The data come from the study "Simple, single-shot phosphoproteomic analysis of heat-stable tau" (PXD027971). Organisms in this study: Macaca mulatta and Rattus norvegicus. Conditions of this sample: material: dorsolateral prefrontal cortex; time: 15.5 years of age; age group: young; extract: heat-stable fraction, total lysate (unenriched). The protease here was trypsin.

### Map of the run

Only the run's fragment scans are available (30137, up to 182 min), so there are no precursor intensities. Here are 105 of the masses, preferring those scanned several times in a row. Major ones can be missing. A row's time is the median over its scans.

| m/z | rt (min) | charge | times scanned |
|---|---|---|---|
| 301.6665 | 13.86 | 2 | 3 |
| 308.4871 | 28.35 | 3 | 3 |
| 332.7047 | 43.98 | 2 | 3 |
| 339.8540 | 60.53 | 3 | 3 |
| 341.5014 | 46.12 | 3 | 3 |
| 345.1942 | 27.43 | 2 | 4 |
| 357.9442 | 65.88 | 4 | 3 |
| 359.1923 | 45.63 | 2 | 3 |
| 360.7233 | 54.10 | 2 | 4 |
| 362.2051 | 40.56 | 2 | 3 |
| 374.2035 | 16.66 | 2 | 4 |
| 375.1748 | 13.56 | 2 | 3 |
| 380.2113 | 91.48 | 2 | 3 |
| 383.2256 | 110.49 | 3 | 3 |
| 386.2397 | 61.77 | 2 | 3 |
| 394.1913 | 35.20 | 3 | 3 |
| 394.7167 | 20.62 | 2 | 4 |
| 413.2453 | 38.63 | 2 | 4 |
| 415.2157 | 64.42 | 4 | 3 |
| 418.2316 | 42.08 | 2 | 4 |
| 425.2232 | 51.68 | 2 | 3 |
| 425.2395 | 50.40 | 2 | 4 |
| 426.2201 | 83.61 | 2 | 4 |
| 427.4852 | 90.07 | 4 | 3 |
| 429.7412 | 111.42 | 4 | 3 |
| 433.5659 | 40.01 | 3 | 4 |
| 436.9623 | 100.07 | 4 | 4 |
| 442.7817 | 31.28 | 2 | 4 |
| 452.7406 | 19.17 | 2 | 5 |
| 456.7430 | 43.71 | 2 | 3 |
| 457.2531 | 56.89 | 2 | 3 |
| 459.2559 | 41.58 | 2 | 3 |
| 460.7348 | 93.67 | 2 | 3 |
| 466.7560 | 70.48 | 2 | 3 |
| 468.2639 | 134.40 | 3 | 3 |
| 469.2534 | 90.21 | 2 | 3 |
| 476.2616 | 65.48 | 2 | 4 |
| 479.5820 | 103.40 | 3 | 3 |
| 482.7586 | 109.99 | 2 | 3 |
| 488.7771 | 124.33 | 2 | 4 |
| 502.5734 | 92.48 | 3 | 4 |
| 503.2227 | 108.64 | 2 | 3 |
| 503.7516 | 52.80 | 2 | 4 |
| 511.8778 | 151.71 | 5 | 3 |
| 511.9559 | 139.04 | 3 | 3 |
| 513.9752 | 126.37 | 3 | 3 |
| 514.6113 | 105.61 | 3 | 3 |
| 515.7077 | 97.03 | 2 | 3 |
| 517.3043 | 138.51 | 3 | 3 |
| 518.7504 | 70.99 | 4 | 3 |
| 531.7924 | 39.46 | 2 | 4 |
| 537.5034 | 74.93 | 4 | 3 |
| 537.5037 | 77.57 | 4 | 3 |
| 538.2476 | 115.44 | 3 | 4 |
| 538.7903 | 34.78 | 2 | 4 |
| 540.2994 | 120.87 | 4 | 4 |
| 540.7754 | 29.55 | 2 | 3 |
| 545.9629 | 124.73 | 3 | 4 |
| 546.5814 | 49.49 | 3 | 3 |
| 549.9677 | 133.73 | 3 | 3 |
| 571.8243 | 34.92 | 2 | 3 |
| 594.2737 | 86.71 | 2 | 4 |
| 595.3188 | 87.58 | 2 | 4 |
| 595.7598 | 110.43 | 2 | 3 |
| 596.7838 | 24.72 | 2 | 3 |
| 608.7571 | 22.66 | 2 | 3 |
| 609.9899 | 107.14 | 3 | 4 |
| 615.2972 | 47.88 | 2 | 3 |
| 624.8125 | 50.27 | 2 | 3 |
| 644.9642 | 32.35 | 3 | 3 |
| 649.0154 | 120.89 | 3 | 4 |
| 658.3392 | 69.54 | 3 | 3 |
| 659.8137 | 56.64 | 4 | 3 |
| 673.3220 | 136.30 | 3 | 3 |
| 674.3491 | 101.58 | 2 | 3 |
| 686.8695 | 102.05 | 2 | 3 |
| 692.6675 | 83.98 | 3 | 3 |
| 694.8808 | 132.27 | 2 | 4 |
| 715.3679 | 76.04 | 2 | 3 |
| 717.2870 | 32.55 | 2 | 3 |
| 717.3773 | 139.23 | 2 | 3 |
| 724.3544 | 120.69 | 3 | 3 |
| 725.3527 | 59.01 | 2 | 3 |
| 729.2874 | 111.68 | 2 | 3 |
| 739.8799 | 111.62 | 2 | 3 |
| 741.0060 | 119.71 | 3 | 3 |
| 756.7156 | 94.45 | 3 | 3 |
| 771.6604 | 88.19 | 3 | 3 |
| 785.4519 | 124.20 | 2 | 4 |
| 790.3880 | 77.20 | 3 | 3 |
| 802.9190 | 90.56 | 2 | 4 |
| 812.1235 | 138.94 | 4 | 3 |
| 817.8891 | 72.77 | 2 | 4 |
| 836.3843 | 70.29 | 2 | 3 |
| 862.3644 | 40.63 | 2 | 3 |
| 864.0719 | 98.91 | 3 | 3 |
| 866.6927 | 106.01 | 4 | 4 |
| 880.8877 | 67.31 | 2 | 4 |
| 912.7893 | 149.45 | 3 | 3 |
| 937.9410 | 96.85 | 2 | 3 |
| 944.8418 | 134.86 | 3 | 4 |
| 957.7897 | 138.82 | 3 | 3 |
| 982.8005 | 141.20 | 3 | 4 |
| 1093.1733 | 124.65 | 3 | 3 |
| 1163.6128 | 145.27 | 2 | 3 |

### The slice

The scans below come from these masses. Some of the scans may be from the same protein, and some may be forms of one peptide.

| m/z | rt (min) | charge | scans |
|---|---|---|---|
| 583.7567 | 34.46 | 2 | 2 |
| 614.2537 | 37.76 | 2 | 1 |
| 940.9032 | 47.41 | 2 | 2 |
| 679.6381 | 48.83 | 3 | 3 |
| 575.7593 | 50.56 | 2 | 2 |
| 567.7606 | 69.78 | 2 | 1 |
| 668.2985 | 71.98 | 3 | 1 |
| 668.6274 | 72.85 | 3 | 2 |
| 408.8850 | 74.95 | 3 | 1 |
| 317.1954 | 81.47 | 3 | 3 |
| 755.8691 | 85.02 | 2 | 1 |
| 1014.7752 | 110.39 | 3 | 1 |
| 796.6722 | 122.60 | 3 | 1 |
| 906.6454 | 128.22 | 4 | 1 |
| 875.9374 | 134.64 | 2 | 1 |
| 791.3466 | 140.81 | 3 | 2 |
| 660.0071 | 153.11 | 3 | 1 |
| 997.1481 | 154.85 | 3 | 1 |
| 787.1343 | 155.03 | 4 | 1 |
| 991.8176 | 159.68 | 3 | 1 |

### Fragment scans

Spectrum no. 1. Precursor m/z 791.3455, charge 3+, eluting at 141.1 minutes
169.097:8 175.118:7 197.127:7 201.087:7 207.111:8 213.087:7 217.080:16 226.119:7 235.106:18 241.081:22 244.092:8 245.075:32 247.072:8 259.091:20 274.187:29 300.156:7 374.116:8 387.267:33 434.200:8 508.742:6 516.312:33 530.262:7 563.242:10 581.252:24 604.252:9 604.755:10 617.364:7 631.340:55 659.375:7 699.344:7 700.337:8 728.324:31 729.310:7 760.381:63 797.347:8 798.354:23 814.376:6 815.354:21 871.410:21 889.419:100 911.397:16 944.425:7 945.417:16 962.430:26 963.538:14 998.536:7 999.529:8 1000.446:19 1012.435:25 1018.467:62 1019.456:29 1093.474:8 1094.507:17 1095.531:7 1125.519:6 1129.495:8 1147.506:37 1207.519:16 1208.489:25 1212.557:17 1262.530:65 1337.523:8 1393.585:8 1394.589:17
Fragment annotation:
- y2 +RV, 274.187
- y3 +I, 387.267
- y4 +E, 516.312
- y5 +D, 631.340
- y6 +E, 760.381
- y7 +E, 889.419
- y8 +E, 1018.467
- y9 +E, 1147.506
- y10 +D, 1262.530
- y11 +M, 1393.585
- b2 +QP, 226.119
- y7-H2O, 871.410
- y8-H2O, 1000.446
- y9-H2O, 1129.495
- b5-NH3, 581.252
- b6-NH3, 728.324
- b7-H2O, 814.376
- b7-NH3, 815.354
- b8-NH3, 962.430
- b9-NH3, 1093.474
- b10-H2O, 1207.519
- b10-NH3, 1208.489
- b10-H2O^2, 604.252
- b10-NH3^2, 604.755
- b11-NH3, 1337.523
- int(FS-CO), 207.111
- int(PD), 213.087
- int(DE-CO), 217.080
- int(FS), 235.106
- int(EE-H2O), 241.081
- int(DE), 245.075
- int(MD), 247.072
- int(EE), 259.091
- int(DEE), 374.116
Candidates:
* QPDKEFSFMDEEEEDEIRV (0.99)

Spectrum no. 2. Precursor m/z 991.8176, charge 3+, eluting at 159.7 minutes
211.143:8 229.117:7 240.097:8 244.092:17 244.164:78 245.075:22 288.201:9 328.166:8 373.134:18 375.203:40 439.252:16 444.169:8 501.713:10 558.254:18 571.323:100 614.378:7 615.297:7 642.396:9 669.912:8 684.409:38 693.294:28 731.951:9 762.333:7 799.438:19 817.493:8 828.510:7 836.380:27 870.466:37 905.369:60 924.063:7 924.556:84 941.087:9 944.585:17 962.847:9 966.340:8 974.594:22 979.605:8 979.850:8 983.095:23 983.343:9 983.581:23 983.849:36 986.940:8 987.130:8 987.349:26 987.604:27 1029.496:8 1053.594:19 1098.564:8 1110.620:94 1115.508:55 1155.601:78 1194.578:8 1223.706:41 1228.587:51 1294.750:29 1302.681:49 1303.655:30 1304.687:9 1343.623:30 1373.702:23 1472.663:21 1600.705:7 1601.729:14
Fragment annotation:
- y2 +PK, 244.164
- y3 +M, 375.203
- y5 +PV, 571.323
- y6 +L, 684.409
- y7 +D, 799.438
- y8 +A, 870.466
- y10 +DL, 1098.564
- y11 +G, 1155.601
- y12 +F, 1302.681
- y13 +A, 1373.702
- b3 +N[Deamidated]GA, 244.092
- b8, 693.294
- b10 +PD, 905.369
- b11^2 +P, 501.713
- b12 +L, 1115.508
- b12^2, 558.254
- b13 +L, 1228.587
- b14 +D, 1343.623
- b15 +E, 1472.663
- b16 +Q, 1600.705
- b17^2 +A, 836.380
- b20-H2O^2, 986.940
- int(PL), 211.143
- int(LD), 229.117
- int(DE), 245.075
- int(PVM), 328.166
- int(DEQ), 373.134
- int(DPLL), 439.252
- int(DEQA), 444.169
Candidates:
* N[Deamidated]GAAGPHSPDPLLDEQAFGDLADLPVMPK (0.95)

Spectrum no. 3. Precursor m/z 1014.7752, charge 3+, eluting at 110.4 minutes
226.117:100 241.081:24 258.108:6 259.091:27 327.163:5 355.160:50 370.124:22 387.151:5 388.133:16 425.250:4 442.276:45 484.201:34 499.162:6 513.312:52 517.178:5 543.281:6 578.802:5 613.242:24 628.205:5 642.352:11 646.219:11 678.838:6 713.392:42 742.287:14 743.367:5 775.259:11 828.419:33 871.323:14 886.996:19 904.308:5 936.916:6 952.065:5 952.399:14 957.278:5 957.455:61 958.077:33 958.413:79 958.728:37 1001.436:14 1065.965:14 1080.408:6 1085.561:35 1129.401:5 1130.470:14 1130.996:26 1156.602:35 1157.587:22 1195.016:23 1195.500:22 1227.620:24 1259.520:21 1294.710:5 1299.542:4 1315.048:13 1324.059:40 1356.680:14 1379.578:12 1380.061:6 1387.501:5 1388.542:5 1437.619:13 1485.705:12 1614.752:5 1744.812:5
Fragment annotation:
- y4, 442.276
- y5 +A, 513.312
- y6 +E, 642.352
- y7 +A, 713.392
- y8 +D, 828.419
- y9 +E, 957.455
- y10 +K, 1085.561
- y10^2, 543.281
- y11 +A, 1156.602
- y11^2, 578.802
- y12 +A, 1227.620
- y13 +E, 1356.680
- y13^2, 678.838
- y14 +E, 1485.705
- y14^2, 743.367
- y15 +E, 1614.752
- y17^2 +EE, 936.916
- y18^2 +E, 1001.436
- y19^2 +E, 1065.965
- y20^2 +E, 1130.470
- y21^2 +E, 1195.016
- y22^2 +E, 1259.520
- y23^2 +E, 1324.059
- y25^3 +PQ, 958.077
- b11, 1299.542
- y4-NH3, 425.250
- y23-H2O^2, 1315.048
- y24-NH3^2, 1379.578
- int(PQ), 226.117
- int(EE-H2O), 241.081
- int(QE), 258.108
- int(EE), 259.091
- int(PQE), 355.160
- int(EEE-H2O), 370.124
- int(QEE), 387.151
- int(EEE), 388.133
- int(PQEE), 484.201
- int(EEEE), 517.178
- int(PQEEE), 613.242
- int(PQEEEE), 742.287
- y25^3 M+1, 958.413
Candidates:
* GLPQEEEEEEEEEEEAAKEDAEAPGIR (0.99)

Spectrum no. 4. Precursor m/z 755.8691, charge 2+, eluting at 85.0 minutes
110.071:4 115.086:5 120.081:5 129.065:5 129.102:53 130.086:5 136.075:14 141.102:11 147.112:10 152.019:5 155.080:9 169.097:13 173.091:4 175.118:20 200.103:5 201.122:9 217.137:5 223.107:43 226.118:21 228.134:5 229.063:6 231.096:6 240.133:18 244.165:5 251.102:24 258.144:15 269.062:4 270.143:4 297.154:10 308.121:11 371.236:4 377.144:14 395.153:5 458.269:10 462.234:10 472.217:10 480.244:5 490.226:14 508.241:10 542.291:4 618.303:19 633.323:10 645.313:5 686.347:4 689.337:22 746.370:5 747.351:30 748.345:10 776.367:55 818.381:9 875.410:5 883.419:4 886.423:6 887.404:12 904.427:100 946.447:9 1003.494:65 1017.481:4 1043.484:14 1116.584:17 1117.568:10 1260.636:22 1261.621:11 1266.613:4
Fragment annotation:
- y1 +R, 175.118
- y3 +PV, 371.236
- y4 +S, 458.269
- y5 +C[Carbamidomethyl], 618.303
- y6 +A, 689.337
- y7 +S, 776.367
- y8 +Q, 904.427
- y9 +V, 1003.494
- y10 +L, 1116.584
- y12 +GS, 1260.636
- b2 +SY, 251.102
- b3 +G, 308.121
- b4 +S, 395.153
- b5 +L, 508.241
- y8-H2O, 886.423
- y8-NH3, 887.404
- b4-H2O, 377.144
- b5-H2O, 490.226
- b9-H2O, 875.410
- a2, 223.107
- a5, 480.244
- precursor-NH3^2, 747.351
- int(SL), 201.122
- int(VQ), 228.134
- int(GSL-H2O), 240.133
- int(GSL), 258.144
- imm. Y, 136.075
Candidates:
* SYGSLVQSAC[Carbamidomethyl]SPVR (0.99)

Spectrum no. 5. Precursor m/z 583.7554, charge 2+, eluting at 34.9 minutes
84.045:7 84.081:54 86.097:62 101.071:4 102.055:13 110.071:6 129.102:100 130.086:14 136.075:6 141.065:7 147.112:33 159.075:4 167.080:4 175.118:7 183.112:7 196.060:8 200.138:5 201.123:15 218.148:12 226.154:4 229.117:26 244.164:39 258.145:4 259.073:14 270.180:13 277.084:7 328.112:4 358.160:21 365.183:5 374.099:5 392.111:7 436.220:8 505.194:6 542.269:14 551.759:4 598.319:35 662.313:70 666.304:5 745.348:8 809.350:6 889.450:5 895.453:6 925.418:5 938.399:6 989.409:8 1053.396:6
Fragment annotation:
- y1 +K, 147.112
- y3 +AM[Oxidation], 365.183
- y4 +A, 436.220
- y6 +PE, 662.313
- y7 +M[Oxidation], 809.350
- y8 +E, 938.399
- b2 +ID, 229.117
- b3 +E, 358.160
- b4 +M[Oxidation], 505.194
- y1-H2O, 129.102
- y1-NH3, 130.086
- y6-CH4SO, 598.319
- y7-CH4SO, 745.348
- a2, 201.123
- precursor-CH4SO^2, 551.759
- int(DEM[Oxidation]-H2O), 374.099
- int(DEM[Oxidation]), 392.111
- imm. E-H2O, 84.045
- imm. K-NH3, 84.081
- imm. L/I, 86.097
- imm. E, 102.055
Candidates:
* IDEM[Oxidation]PEAAM[Oxidation]K (0.95)

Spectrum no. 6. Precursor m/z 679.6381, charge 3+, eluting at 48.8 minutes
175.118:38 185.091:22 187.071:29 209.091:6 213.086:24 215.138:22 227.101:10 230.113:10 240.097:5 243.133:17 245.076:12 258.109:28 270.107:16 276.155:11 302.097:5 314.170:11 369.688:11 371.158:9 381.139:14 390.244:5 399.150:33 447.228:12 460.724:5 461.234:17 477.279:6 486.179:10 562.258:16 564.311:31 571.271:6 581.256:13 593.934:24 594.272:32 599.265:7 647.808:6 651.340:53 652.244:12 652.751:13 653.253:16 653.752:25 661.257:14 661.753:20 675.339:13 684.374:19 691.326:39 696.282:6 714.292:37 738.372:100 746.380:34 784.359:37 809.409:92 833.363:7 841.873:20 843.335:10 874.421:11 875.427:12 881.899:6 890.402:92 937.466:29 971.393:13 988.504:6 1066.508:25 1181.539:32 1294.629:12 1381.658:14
Fragment annotation:
- y1 +R, 175.118
- y3 +SK, 390.244
- y4 +S, 477.279
- y5 +S, 564.311
- y6 +S, 651.340
- y7 +S, 738.372
- y7^2, 369.688
- y8 +A, 809.409
- y9 +Q, 937.466
- y10 +E, 1066.508
- y11 +D, 1181.539
- y12 +L, 1294.629
- y12^2, 647.808
- y13 +S, 1381.658
- y13^2, 691.326
- y15^2 +GE, 784.359
- y16^2 +D, 841.873
- y17^2 +P, 890.402
- y17^3, 593.934
- b3 +AGE, 258.109
- b10, 971.393
- y9-NH3^2, 460.724
- y16-NH3^2, 833.363
- y17-NH3^2, 881.899
- b3-H2O, 240.097
- a3, 230.113
- int(PD-CO), 185.091
- int(GE), 187.071
- int(EP-H2O), 209.091
- int(PD), 213.086
- int(EP), 227.101
- int(DE), 245.076
- int(PDG), 270.107
- int(DGE), 302.097
- int(GEPD), 399.150
- int(PDGES), 486.179
- int(PDGESL), 599.265
- y17^3 M+1, 594.272
Candidates:
* AGEPDGESLDEQASSSSSKR (0.99)

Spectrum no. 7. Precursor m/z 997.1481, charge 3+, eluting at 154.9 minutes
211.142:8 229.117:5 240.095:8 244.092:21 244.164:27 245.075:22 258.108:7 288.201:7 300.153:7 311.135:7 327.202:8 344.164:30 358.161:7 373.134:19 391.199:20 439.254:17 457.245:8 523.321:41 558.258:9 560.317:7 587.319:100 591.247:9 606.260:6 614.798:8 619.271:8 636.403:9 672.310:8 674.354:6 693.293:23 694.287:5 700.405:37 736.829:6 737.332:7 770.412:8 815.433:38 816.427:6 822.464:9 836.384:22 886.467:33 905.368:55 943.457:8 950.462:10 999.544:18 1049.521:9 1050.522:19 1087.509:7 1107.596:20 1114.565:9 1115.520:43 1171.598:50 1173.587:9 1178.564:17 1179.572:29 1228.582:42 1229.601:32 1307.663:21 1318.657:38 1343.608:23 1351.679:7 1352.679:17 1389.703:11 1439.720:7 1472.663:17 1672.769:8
Relative to scan 2, this peptide measures about 15.99 Da heavier. Shared peaks include that scan's b10, b12, b12^2, b13, b14, b15, b17^2 and y2. Moved by the same mass: that scan's y3 to 391.199, y5 to 587.319, y6 to 700.405, y7 to 815.433, y8 to 886.467.
Fragment annotation:
- y2 +PK, 244.164
- y3 +M[Oxidation], 391.199
- y5 +PV, 587.319
- y6 +L, 700.405
- y7 +D, 815.433
- y8 +A, 886.467
- y9 +L, 999.544
- y10 +D, 1114.565
- y11 +G, 1171.598
- y12 +F, 1318.657
- y13 +A, 1389.703
- b3 +N[Deamidated]GA, 244.092
- b7, 606.260
- b8 +S, 693.293
- b10 +PD, 905.368
- b12 +PL, 1115.520
- b12^2, 558.258
- b13 +L, 1228.582
- b13^2, 614.798
- b14 +D, 1343.608
- b14^2, 672.310
- b15 +E, 1472.663
- b15^2, 736.829
- b17^2 +QA, 836.384
- y3-CH4SO, 327.202
- y5-CH4SO, 523.321
- y6-CH4SO, 636.403
- y8-CH4SO, 822.464
- y11-CH4SO, 1107.596
- a12, 1087.509
- int(PL), 211.142
- int(LD), 229.117
- int(EQ-H2O), 240.095
- int(DE), 245.075
- int(EQ), 258.108
- int(DLA), 300.153
- int(PVM[Oxidation]), 344.164
- int(LDE), 358.161
- int(DEQ), 373.134
- int(DPLL), 439.254
- int(LPVM[Oxidation]), 457.245
- b15^2 M+1, 737.332
Candidates:
* N[Deamidated]GAAGPHSPDPLLDEQAFGDLADLPVM[Oxidation]PK (0.95)

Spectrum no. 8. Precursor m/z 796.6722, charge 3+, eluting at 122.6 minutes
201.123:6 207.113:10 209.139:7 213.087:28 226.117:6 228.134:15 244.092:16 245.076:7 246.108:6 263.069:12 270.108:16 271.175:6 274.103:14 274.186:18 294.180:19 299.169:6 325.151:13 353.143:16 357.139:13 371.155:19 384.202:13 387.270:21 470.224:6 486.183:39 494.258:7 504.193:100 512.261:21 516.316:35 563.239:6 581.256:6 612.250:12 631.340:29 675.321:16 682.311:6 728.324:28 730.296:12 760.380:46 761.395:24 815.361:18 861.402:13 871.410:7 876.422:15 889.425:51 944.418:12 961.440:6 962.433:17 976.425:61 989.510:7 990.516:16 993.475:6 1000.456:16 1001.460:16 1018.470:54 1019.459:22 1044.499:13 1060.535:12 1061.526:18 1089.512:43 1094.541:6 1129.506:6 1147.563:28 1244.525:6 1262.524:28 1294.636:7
Compared with scan 1, this peptide measures about 15.98 Da heavier. Recurring here: that scan's y2, y3, y4, y5, y6, y7, y8 and y10.
Fragment annotation:
- y2 +RV, 274.186
- y3 +I, 387.270
- y4 +E, 516.316
- y5 +D, 631.340
- y6 +E, 760.380
- y7 +E, 889.425
- y8 +E, 1018.470
- y10 +DE, 1262.524
- b2 +QP, 226.117
- y7-H2O, 871.410
- y8-H2O, 1000.456
- y9-H2O, 1129.506
- y10-H2O, 1244.525
- b5-NH3, 581.256
- b6-NH3, 728.324
- b7-NH3, 815.361
- b8-H2O, 961.440
- b8-NH3, 962.433
- b10-H2O^2, 612.250
- int(PDKE), 470.224
- y8-H2O M+1, 1001.460
Candidates:
* QPDKEFSFM[Oxidation]DEEEEDEIRV (0.90)

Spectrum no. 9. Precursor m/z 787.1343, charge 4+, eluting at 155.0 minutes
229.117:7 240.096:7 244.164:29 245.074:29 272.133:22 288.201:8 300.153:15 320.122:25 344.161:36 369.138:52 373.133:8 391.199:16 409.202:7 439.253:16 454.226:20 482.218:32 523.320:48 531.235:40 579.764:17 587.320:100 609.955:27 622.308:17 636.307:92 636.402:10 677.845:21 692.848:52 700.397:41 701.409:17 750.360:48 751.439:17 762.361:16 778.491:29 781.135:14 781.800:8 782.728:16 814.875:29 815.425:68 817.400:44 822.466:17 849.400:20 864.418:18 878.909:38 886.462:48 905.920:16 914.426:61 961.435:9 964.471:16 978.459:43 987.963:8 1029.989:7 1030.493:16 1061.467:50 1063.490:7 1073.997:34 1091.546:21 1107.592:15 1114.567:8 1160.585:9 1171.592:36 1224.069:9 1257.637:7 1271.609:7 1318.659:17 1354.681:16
Against scan 7, this peptide measures about 156.09 Da heavier. Shared peaks include scan 7's y3, y5, y6, y7, y8, y10, y11 and y12. Moved by the same mass, divided by the ion's charge: scan 7's b7 to 762.361 (b8 here), b10 to 1061.467 (b11 here), b12 to 1271.609 (b13 here), b12^2 to 636.307 (b13^2 here), b13^2 to 692.848 (b14^2 here).
Fragment annotation:
- y2 +PK, 244.164
- y3 +M[Oxidation], 391.199
- y5 +PV, 587.320
- y6 +L, 700.397
- y7 +D, 815.425
- y8 +A, 886.462
- y10 +DL, 1114.567
- y11 +G, 1171.592
- y12 +F, 1318.659
- b2 +RN[Deamidated], 272.133
- b8, 762.361
- b9 +S, 849.400
- b11 +PD, 1061.467
- b11^2, 531.235
- b12^2 +P, 579.764
- b13 +L, 1271.609
- b13^2, 636.307
- b14^2 +L, 692.848
- b15^2 +D, 750.360
- b16^2 +E, 814.875
- b17^2 +Q, 878.909
- b18^2 +A, 914.426
- b18^3, 609.955
- b19^2 +F, 987.963
- b21^2 +GD, 1073.997
- y5-CH4SO, 523.320
- y6-CH4SO, 636.402
- y8-CH4SO, 822.466
- y11-CH4SO, 1107.592
- y20-H2O^2, 1091.546
- b18-NH3^2, 905.920
- int(LD), 229.117
- int(DE), 245.074
- int(DLA), 300.153
- int(FGD), 320.122
- int(PVM[Oxidation]), 344.161
- int(DEQ), 373.133
- int(DPLL), 439.253
Candidates:
* RN[Deamidated]GAAGPHSPDPLLDEQAFGDLADLPVM[Oxidation]PK (0.90)

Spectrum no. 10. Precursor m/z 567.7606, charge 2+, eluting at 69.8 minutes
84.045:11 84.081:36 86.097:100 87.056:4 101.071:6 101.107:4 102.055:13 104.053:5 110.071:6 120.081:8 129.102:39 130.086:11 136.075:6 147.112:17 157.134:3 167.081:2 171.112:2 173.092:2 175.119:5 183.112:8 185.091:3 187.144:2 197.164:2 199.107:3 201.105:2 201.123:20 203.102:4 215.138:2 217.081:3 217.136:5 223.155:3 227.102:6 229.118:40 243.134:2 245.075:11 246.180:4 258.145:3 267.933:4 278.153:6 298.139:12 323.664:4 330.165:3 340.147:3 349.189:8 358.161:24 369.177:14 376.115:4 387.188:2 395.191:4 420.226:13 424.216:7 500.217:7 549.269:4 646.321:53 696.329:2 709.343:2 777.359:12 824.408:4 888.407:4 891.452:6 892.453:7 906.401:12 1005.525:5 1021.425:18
Against scan 5, this peptide measures about 31.99 Da lighter. Shared peaks include that scan's b2, b3 and y1. Moved by the same mass: scan 5's y7 to 777.359, y8 to 906.401.
Fragment annotation:
- y1 +K, 147.112
- y2 +M, 278.153
- y3 +A, 349.189
- y4 +A, 420.226
- y5 +E, 549.269
- y6 +P, 646.321
- y6^2, 323.664
- y7 +M, 777.359
- y8 +E, 906.401
- y9 +D, 1021.425
- b2 +ID, 229.118
- b3 +E, 358.161
- y1-H2O, 129.102
- y1-NH3, 130.086
- b3-H2O, 340.147
- a2, 201.123
- a3, 330.165
- int(PE-CO), 199.107
- int(DE-CO), 217.081
- int(PE), 227.102
- int(DE), 245.075
- int(PEA), 298.139
- int(PEAA), 369.177
- int(DEM), 376.115
- int(PEAAM), 500.217
- imm. E-H2O, 84.045
- imm. K-NH3, 84.081
- imm. L/I, 86.097
- imm. K, 101.107
- imm. E, 102.055
- imm. M, 104.053
Candidates:
* IDEMPEAAMK (0.99)

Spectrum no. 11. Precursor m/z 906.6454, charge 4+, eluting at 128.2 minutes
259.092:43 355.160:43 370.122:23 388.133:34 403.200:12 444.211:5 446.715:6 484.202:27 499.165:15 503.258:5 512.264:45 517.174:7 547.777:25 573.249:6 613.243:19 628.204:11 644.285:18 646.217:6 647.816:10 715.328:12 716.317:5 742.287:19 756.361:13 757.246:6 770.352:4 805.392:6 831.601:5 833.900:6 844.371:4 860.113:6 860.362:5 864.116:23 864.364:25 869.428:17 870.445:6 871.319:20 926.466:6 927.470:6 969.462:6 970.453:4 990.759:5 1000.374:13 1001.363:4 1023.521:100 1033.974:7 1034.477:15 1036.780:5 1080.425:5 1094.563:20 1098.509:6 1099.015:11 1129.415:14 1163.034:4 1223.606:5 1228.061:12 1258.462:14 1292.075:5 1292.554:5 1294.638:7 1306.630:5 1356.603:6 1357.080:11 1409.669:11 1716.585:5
Compared with scan 3, this peptide measures about 581.25 Da heavier. Moved by the same mass: that scan's y4 to 1023.521 (y9 here), y5 to 1094.563 (y10 here), y6 to 1223.606 (y11 here), y7 to 1294.638 (y12 here), y8 to 1409.669 (y13 here).
Fragment annotation:
- y6, 756.361
- y8 +GI, 926.466
- y9 +P, 1023.521
- y9^2, 512.264
- y10 +A, 1094.563
- y10^2, 547.777
- y11 +E, 1223.606
- y12 +A, 1294.638
- y12^2, 647.816
- y13 +D, 1409.669
- y15^2 +KE, 833.900
- y16^2 +A, 869.428
- y18^2 +EA, 969.462
- y19^2 +E, 1033.974
- y20^2 +E, 1098.509
- y21^2 +E, 1163.034
- y23^2 +EE, 1292.075
- y24^2 +E, 1356.603
- y26^3 +EE, 990.759
- y30^4, 864.116
- y9-H2O^2, 503.258
- int(PQE), 355.160
- int(EEE-H2O), 370.122
- int(EEE), 388.133
- int(AKED), 444.211
- int(PQEE), 484.202
- int(EEEE), 517.174
- int(PQEEE), 613.243
- int(PQEEEE), 742.287
- y30^4 M+1, 864.364
- y8 M+1, 927.470
- y19^2 M+1, 1034.477
- y20^2 M+1, 1099.015
Candidates:
* GLPQEEEEEEEEEEEAAKEDAEAPGIRDHESL (0.99)

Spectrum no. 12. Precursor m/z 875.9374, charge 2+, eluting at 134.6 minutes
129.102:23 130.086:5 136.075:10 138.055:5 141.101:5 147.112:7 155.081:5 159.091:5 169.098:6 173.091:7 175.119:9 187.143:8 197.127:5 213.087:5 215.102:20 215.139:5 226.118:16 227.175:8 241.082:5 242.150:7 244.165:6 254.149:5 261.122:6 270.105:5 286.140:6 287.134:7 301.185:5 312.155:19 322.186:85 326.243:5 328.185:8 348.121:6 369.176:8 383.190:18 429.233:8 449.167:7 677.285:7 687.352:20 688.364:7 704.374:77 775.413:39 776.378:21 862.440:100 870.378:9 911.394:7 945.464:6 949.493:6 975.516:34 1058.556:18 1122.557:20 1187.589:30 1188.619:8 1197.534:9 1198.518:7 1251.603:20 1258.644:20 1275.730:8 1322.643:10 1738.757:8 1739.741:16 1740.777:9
Fragment annotation:
- y1 +R, 175.119
- y2 +F, 322.186
- y6, 704.374
- y7 +A, 775.413
- y8 +S, 862.440
- y9 +I, 975.516
- y10 +M[Oxidation], 1122.557
- y11 +E, 1251.603
- y12 +A, 1322.643
- b2 +VD, 215.102
- b3 +L, 328.185
- b4 +T, 429.233
- y6-NH3, 687.352
- y10-CH4SO, 1058.556
- y12-CH4SO, 1258.644
- int(AP-CO), 141.101
- int(TA-H2O), 155.081
- int(AP), 169.098
- int(TA), 173.091
- int(LT-CO), 187.143
- int(LT-H2O), 197.127
- int(LT), 215.139
- int(LGD), 286.140
- int(AEM[Oxidation]), 348.121
- int(PLGD), 383.190
- int(TAEM[Oxidation]), 449.167
Candidates:
* VDLTAEM[Oxidation]ISAPLGDFR (0.99)

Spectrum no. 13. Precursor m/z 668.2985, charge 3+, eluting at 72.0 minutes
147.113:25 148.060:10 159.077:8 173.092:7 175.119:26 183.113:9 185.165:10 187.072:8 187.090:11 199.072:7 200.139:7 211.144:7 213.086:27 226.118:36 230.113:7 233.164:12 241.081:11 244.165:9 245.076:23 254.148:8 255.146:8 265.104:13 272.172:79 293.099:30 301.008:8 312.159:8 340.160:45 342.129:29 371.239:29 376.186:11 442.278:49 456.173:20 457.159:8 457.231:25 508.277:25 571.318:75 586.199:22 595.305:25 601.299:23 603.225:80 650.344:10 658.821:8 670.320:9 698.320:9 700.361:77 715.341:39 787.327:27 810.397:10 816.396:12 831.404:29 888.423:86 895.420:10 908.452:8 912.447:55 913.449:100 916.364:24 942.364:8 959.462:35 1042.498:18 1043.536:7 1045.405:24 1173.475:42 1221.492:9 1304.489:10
Fragment annotation:
- y1 +R, 175.119
- y2 +P, 272.172
- y3 +V, 371.239
- y4 +A, 442.278
- y5 +E, 571.318
- y6 +E, 700.361
- y7 +M, 831.404
- y8 +G, 888.423
- y9 +A, 959.462
- b2 +KA, 200.139
- y2-NH3, 255.146
- b2-NH3, 183.113
Candidates:
* KANGGEGGDEEAGMEEAVPR (0.99)

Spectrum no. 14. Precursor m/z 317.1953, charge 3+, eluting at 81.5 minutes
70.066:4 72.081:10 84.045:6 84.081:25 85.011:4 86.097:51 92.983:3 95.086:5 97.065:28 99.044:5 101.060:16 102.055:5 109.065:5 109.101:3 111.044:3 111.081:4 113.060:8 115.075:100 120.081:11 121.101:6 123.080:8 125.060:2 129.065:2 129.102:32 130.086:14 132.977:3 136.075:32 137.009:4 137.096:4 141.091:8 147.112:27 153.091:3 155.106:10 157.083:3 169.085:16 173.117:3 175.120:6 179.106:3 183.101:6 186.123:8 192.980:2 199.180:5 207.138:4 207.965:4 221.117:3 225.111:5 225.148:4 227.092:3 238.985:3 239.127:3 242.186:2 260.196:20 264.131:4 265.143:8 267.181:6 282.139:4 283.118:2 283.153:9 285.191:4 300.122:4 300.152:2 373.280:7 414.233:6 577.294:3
Fragment annotation:
- y1 +K, 147.112
- y2 +L, 260.196
- y3 +L, 373.280
- b2 +GK, 186.123
- b3 +V, 285.191
- b4 +E, 414.233
- b5 +Y, 577.294
- y1-H2O, 129.102
- y1-NH3, 130.086
- y2-H2O, 242.186
- b3-H2O, 267.181
- imm. V, 72.081
- imm. E-H2O, 84.045
- imm. K-NH3, 84.081
- imm. L/I, 86.097
- imm. E, 102.055
- imm. Y, 136.075
Candidates:
* GKVEYLLK (0.99)

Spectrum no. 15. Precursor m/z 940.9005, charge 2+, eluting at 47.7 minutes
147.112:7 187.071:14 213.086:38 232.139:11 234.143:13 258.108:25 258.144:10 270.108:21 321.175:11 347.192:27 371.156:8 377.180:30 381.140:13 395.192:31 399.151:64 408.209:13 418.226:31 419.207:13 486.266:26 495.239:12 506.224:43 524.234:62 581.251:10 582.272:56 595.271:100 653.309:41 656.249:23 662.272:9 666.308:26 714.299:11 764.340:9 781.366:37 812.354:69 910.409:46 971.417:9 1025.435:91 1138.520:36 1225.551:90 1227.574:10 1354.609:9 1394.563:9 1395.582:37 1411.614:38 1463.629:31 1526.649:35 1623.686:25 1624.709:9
Against scan 6, this peptide measures about 156.11 Da lighter. The peaks in common include scan 6's b3. Shifted by that mass: that scan's y3 to 234.143 (y2 here), y4 to 321.175 (y3 here), y5 to 408.209 (y4 here), y6 to 495.239 (y5 here), y7 to 582.272 (y6 here).
Fragment annotation:
- y1 +K, 147.112
- y2 +S, 234.143
- y3 +S, 321.175
- y4 +S, 408.209
- y5 +S, 495.239
- y6 +S, 582.272
- y7 +A, 653.309
- y8 +Q, 781.366
- y9 +E, 910.409
- y10 +D, 1025.435
- y11 +L, 1138.520
- y12 +S, 1225.551
- y14 +GE, 1411.614
- y15 +D, 1526.649
- y16 +P, 1623.686
- y16^2, 812.354
- b3 +AGE, 258.108
- b7, 656.249
- y8-NH3, 764.340
- int(GE), 187.071
- int(PD), 213.086
- int(PDG), 270.108
- int(GEPD), 399.151
Candidates:
* AGEPDGESLDEQASSSSSK (0.99)

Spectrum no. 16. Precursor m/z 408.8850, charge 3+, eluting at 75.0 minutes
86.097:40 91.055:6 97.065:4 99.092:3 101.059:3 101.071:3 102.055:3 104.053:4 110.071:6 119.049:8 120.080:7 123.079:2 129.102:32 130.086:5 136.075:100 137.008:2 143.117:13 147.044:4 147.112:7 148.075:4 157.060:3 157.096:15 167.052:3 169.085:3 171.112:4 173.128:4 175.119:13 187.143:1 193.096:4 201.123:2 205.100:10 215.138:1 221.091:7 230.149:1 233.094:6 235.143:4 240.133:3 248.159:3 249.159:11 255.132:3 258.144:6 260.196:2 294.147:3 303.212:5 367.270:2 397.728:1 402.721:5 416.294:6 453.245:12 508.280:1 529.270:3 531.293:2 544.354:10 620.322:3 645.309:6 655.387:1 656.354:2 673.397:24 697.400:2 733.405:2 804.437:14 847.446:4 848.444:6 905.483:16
Fragment annotation:
- y1 +R, 175.119
- y2 +K, 303.212
- y3 +I, 416.294
- y4 +Q, 544.354
- y5 +E, 673.397
- y6 +M, 804.437
- y6^2, 402.721
- y7 +T, 905.483
- y7^2, 453.245
- y9^2 +GV, 531.293
- b2 +YG, 221.091
- y5-H2O, 655.387
- a2, 193.096
- int(GV-CO), 129.102
- int(GV), 157.096
- int(VT-CO), 173.128
- int(VT), 201.123
- int(TM-CO), 205.100
- int(TM), 233.094
- int(GVT-H2O), 240.133
- int(GVT), 258.144
- imm. L/I, 86.097
- imm. Q, 101.071
- imm. E, 102.055
- imm. M, 104.053
- imm. Y, 136.075
Candidates:
* YGVTMEQIKR (0.99)

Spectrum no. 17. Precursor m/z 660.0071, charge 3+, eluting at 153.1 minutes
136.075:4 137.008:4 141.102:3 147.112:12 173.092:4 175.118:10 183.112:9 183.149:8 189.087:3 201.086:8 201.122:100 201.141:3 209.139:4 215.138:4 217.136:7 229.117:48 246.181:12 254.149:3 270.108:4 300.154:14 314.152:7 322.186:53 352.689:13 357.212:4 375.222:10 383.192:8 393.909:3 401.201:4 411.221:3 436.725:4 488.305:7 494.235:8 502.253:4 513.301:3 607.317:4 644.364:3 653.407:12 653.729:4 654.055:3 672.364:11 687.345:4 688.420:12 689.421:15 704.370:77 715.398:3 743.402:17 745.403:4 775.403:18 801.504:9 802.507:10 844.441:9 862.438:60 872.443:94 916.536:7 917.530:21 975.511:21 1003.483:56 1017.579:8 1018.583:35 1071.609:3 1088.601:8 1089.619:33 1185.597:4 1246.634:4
Relative to scan 12, the neutral mass is about 227.14 Da heavier. Recurring here: that scan's y1, y2, y6, y7 and y8.
Fragment annotation:
- y1 +R, 175.118
- y2 +F, 322.186
- y4 +GD, 494.235
- y5 +L, 607.317
- y6 +P, 704.370
- y6^2, 352.689
- y7 +A, 775.403
- y8 +S, 862.438
- b6, 672.364
- b7 +A, 743.402
- b8 +E, 872.443
- b8^2, 436.725
- b9 +M, 1003.483
- y6-NH3, 687.345
- b11-H2O, 1185.597
- int(TA), 173.092
- int(IS-H2O), 183.112
- int(AE), 201.086
- int(IS), 201.122
- int(LT), 215.138
- int(PLGD), 383.192
Candidates:
* SRVDLTAEMISAPLGDFR (0.99)
Likely co-fragmented peptide: DLATDLSLIEVK, charge 2, m/z 658.87; its peaks: y1 147.112, b2 229.117, y2 246.181, b3 300.154, y3 375.222, b4 401.201, y4 488.305, y6 688.420, y7 801.504, y8 916.536, y9 1017.579

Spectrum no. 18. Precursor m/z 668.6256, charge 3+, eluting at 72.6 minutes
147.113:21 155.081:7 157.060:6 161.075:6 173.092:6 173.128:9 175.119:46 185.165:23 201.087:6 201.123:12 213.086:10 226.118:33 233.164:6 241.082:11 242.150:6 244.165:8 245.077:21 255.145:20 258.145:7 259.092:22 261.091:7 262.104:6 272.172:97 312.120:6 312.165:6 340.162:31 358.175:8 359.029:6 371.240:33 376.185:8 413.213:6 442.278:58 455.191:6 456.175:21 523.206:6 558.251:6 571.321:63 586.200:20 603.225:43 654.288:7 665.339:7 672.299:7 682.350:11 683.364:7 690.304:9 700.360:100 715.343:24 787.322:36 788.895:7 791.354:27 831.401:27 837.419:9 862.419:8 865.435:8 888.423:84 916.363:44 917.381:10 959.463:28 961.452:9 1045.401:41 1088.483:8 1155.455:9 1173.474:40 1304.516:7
Against scan 13, this peptide measures about 0.98 Da heavier. Recurring here: scan 13's y2, y3, y4, y5, y6, y7, y8 and y9.
Fragment annotation:
- y1 +R, 175.119
- y2 +P, 272.172
- y3 +V, 371.240
- y4 +A, 442.278
- y5 +E, 571.321
- y6 +E, 700.360
- y7 +M, 831.401
- y8 +G, 888.423
- y9 +A, 959.463
- b6, 558.251
- b8 +GG, 672.299
- b9 +D, 787.322
- b10 +E, 916.363
- b11 +E, 1045.401
- b11^2, 523.206
- b13 +AG, 1173.474
- b14 +M, 1304.516
- y2-NH3, 255.145
- y6-H2O, 682.350
- b8-H2O, 654.288
- b13-H2O, 1155.455
- int(EA-CO), 173.092
- int(EA), 201.087
- int(EE-H2O), 241.082
- int(DE), 245.077
- int(EE), 259.092
- int(ME), 261.091
Candidates:
* KAN[Deamidated]GGEGGDEEAGMEEAVPR (0.90)

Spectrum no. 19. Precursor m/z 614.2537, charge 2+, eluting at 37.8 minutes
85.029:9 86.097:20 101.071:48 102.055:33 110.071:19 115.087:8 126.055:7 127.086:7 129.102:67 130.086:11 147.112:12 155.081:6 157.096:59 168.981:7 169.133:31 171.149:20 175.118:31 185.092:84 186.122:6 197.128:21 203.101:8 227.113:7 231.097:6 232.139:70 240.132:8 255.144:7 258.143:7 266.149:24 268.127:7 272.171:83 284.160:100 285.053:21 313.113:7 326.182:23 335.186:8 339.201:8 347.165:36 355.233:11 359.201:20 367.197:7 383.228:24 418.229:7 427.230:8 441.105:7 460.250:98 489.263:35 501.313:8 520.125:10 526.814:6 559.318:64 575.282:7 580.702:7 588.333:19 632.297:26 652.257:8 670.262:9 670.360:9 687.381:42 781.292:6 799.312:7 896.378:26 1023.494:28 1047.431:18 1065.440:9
Fragment annotation: none
Candidates: no confident match

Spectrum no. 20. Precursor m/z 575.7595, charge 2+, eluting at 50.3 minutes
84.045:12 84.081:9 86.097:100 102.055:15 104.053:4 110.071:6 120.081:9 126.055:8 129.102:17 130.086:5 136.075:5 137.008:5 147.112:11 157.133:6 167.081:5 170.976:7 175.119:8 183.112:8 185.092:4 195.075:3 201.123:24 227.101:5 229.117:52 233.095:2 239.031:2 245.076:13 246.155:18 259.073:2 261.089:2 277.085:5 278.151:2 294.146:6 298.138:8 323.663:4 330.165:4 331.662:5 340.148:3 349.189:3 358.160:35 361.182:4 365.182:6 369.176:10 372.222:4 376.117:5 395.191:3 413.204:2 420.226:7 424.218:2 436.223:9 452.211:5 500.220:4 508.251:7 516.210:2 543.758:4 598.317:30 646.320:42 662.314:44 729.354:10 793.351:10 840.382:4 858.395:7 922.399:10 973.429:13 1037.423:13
Compared with scan 5, the neutral mass is about 15.99 Da lighter. Shared peaks include that scan's b2, b3, y1, y3, y4 and y6. Moved by the same mass: that scan's y7 to 793.351, y8 to 922.399.
Fragment annotation:
- y1 +K, 147.112
- y2 +M[Oxidation], 294.146
- y3 +A, 365.182
- y4 +A, 436.223
- y6 +PE, 662.314
- y6^2, 331.662
- y7 +M, 793.351
- y8 +E, 922.399
- y9 +D, 1037.423
- b2 +ID, 229.117
- b3 +E, 358.160
- y1-H2O, 129.102
- y1-NH3, 130.086
- y4-CH4SO, 372.222
- y6-CH4SO, 598.317
- y7-CH4SO, 729.354
- y8-CH4SO, 858.395
- y9-CH4SO, 973.429
- b3-H2O, 340.148
- a2, 201.123
- a3, 330.165
- precursor-CH4SO^2, 543.758
- int(PE), 227.101
- int(EM-CO), 233.095
- int(DE), 245.076
- int(EM), 261.089
- int(PEA), 298.138
- int(PEAA), 369.176
- int(DEM), 376.117
- int(PEAAM[Oxidation]), 516.210
- imm. E-H2O, 84.045
- imm. K-NH3, 84.081
- imm. L/I, 86.097
- imm. E, 102.055
- imm. M, 104.053
Candidates:
* IDEMPEAAM[Oxidation]K (0.75)
* IDEM[Oxidation]PEAAMK (0.20)

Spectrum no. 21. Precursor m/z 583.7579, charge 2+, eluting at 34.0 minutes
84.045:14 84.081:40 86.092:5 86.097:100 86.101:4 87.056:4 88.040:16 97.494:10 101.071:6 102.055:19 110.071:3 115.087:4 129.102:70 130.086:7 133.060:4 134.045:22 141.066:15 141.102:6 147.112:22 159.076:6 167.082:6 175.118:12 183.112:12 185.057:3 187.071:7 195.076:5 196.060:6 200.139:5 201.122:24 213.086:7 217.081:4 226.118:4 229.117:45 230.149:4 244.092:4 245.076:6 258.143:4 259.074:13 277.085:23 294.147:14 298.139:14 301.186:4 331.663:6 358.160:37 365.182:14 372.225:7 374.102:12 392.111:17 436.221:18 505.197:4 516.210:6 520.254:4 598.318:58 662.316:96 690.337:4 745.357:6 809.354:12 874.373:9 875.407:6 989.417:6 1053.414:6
The same precursor as scan 5. Shared peaks include that scan's b2, b3, b4, y1, y3, y4, y6 and y7.
Fragment annotation:
- y1 +K, 147.112
- y2 +M[Oxidation], 294.147
- y3 +A, 365.182
- y4 +A, 436.221
- y6 +PE, 662.316
- y6^2, 331.663
- y7 +M[Oxidation], 809.354
- y9 +DE, 1053.414
- b2 +ID, 229.117
- b3 +E, 358.160
- b4 +M[Oxidation], 505.197
- y1-H2O, 129.102
- y1-NH3, 130.086
- y2-CH4SO, 230.149
- y3-CH4SO, 301.186
- y4-CH4SO, 372.225
- y6-CH4SO, 598.318
- y7-CH4SO, 745.357
- y9-CH4SO, 989.417
- a2, 201.122
- int(DE-CO), 217.081
- int(DE), 245.076
- int(EM[Oxidation]-H2O), 259.074
- int(EM[Oxidation]), 277.085
- int(PEA), 298.139
- int(DEM[Oxidation]-H2O), 374.102
- int(DEM[Oxidation]), 392.111
- int(PEAAM[Oxidation]), 516.210
- imm. E-H2O, 84.045
- imm. K-NH3, 84.081
- imm. L/I, 86.097
- imm. D, 88.040
- imm. E, 102.055
Candidates:
* IDEM[Oxidation]PEAAM[Oxidation]K (0.99)

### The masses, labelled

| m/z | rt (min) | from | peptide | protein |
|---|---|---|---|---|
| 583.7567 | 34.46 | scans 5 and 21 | IDEM[Oxidation]PEAAM[Oxidation]K | HDGF |
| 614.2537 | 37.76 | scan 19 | not assigned | - |
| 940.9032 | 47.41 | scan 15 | AGEPDGESLDEQASSSSSK | CDC42EP4 |
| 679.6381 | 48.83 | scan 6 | AGEPDGESLDEQASSSSSKR | CDC42EP4 |
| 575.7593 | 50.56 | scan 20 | IDEMPEAAM[Oxidation]K (site uncertain) | HDGF |
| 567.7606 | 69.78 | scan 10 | IDEMPEAAMK | HDGF |
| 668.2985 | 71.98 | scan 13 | KANGGEGGDEEAGMEEAVPR | CDC42EP4 |
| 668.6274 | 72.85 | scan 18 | KAN[Deamidated]GGEGGDEEAGMEEAVPR | CDC42EP4 |
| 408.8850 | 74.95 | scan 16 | YGVTMEQIKR | LYSMD1 |
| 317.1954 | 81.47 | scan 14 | GKVEYLLK | CBX1 |
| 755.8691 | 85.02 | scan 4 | SYGSLVQSAC[Carbamidomethyl]SPVR | LYSMD1 |
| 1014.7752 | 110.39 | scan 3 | GLPQEEEEEEEEEEEAAKEDAEAPGIR | HDGF |
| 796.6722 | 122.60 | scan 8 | QPDKEFSFM[Oxidation]DEEEEDEIRV | CDC42EP4 |
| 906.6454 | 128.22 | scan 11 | GLPQEEEEEEEEEEEAAKEDAEAPGIRDHESL | HDGF |
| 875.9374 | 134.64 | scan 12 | VDLTAEM[Oxidation]ISAPLGDFR | CDC42EP4 |
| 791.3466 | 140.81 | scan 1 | QPDKEFSFMDEEEEDEIRV | CDC42EP4 |
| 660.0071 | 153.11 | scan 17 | SRVDLTAEMISAPLGDFR | CDC42EP4 |
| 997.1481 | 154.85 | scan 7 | N[Deamidated]GAAGPHSPDPLLDEQAFGDLADLPVM[Oxidation]PK | CDC42EP4 |
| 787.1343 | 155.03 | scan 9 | RN[Deamidated]GAAGPHSPDPLLDEQAFGDLADLPVM[Oxidation]PK | CDC42EP4 |
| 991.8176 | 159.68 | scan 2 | N[Deamidated]GAAGPHSPDPLLDEQAFGDLADLPVMPK | CDC42EP4 |

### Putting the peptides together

- Scans 1, 2, 6, 7, 8, 9, 12, 13, 15, 17 and 18: 8 peptides of CDC42 effector protein 4 (CDC42EP4, F7F354). These scans cover residues 18-35, 57-76, 146-195 and 338-356 of its 356 residues.
- Scans 3, 5, 10, 11, 20 and 21: 3 peptides of Heparin binding growth factor (HDGF, H9EWD6). These scans cover residues 30-39 and 209-240 of its 240 residues.
- Scans 4 and 16: 2 peptides of LysM and putative peptidoglycan-binding domain-containing protein 1 (LYSMD1, H9Z8T1). These scans cover residues 23-36 and 57-66 of its 227 residues.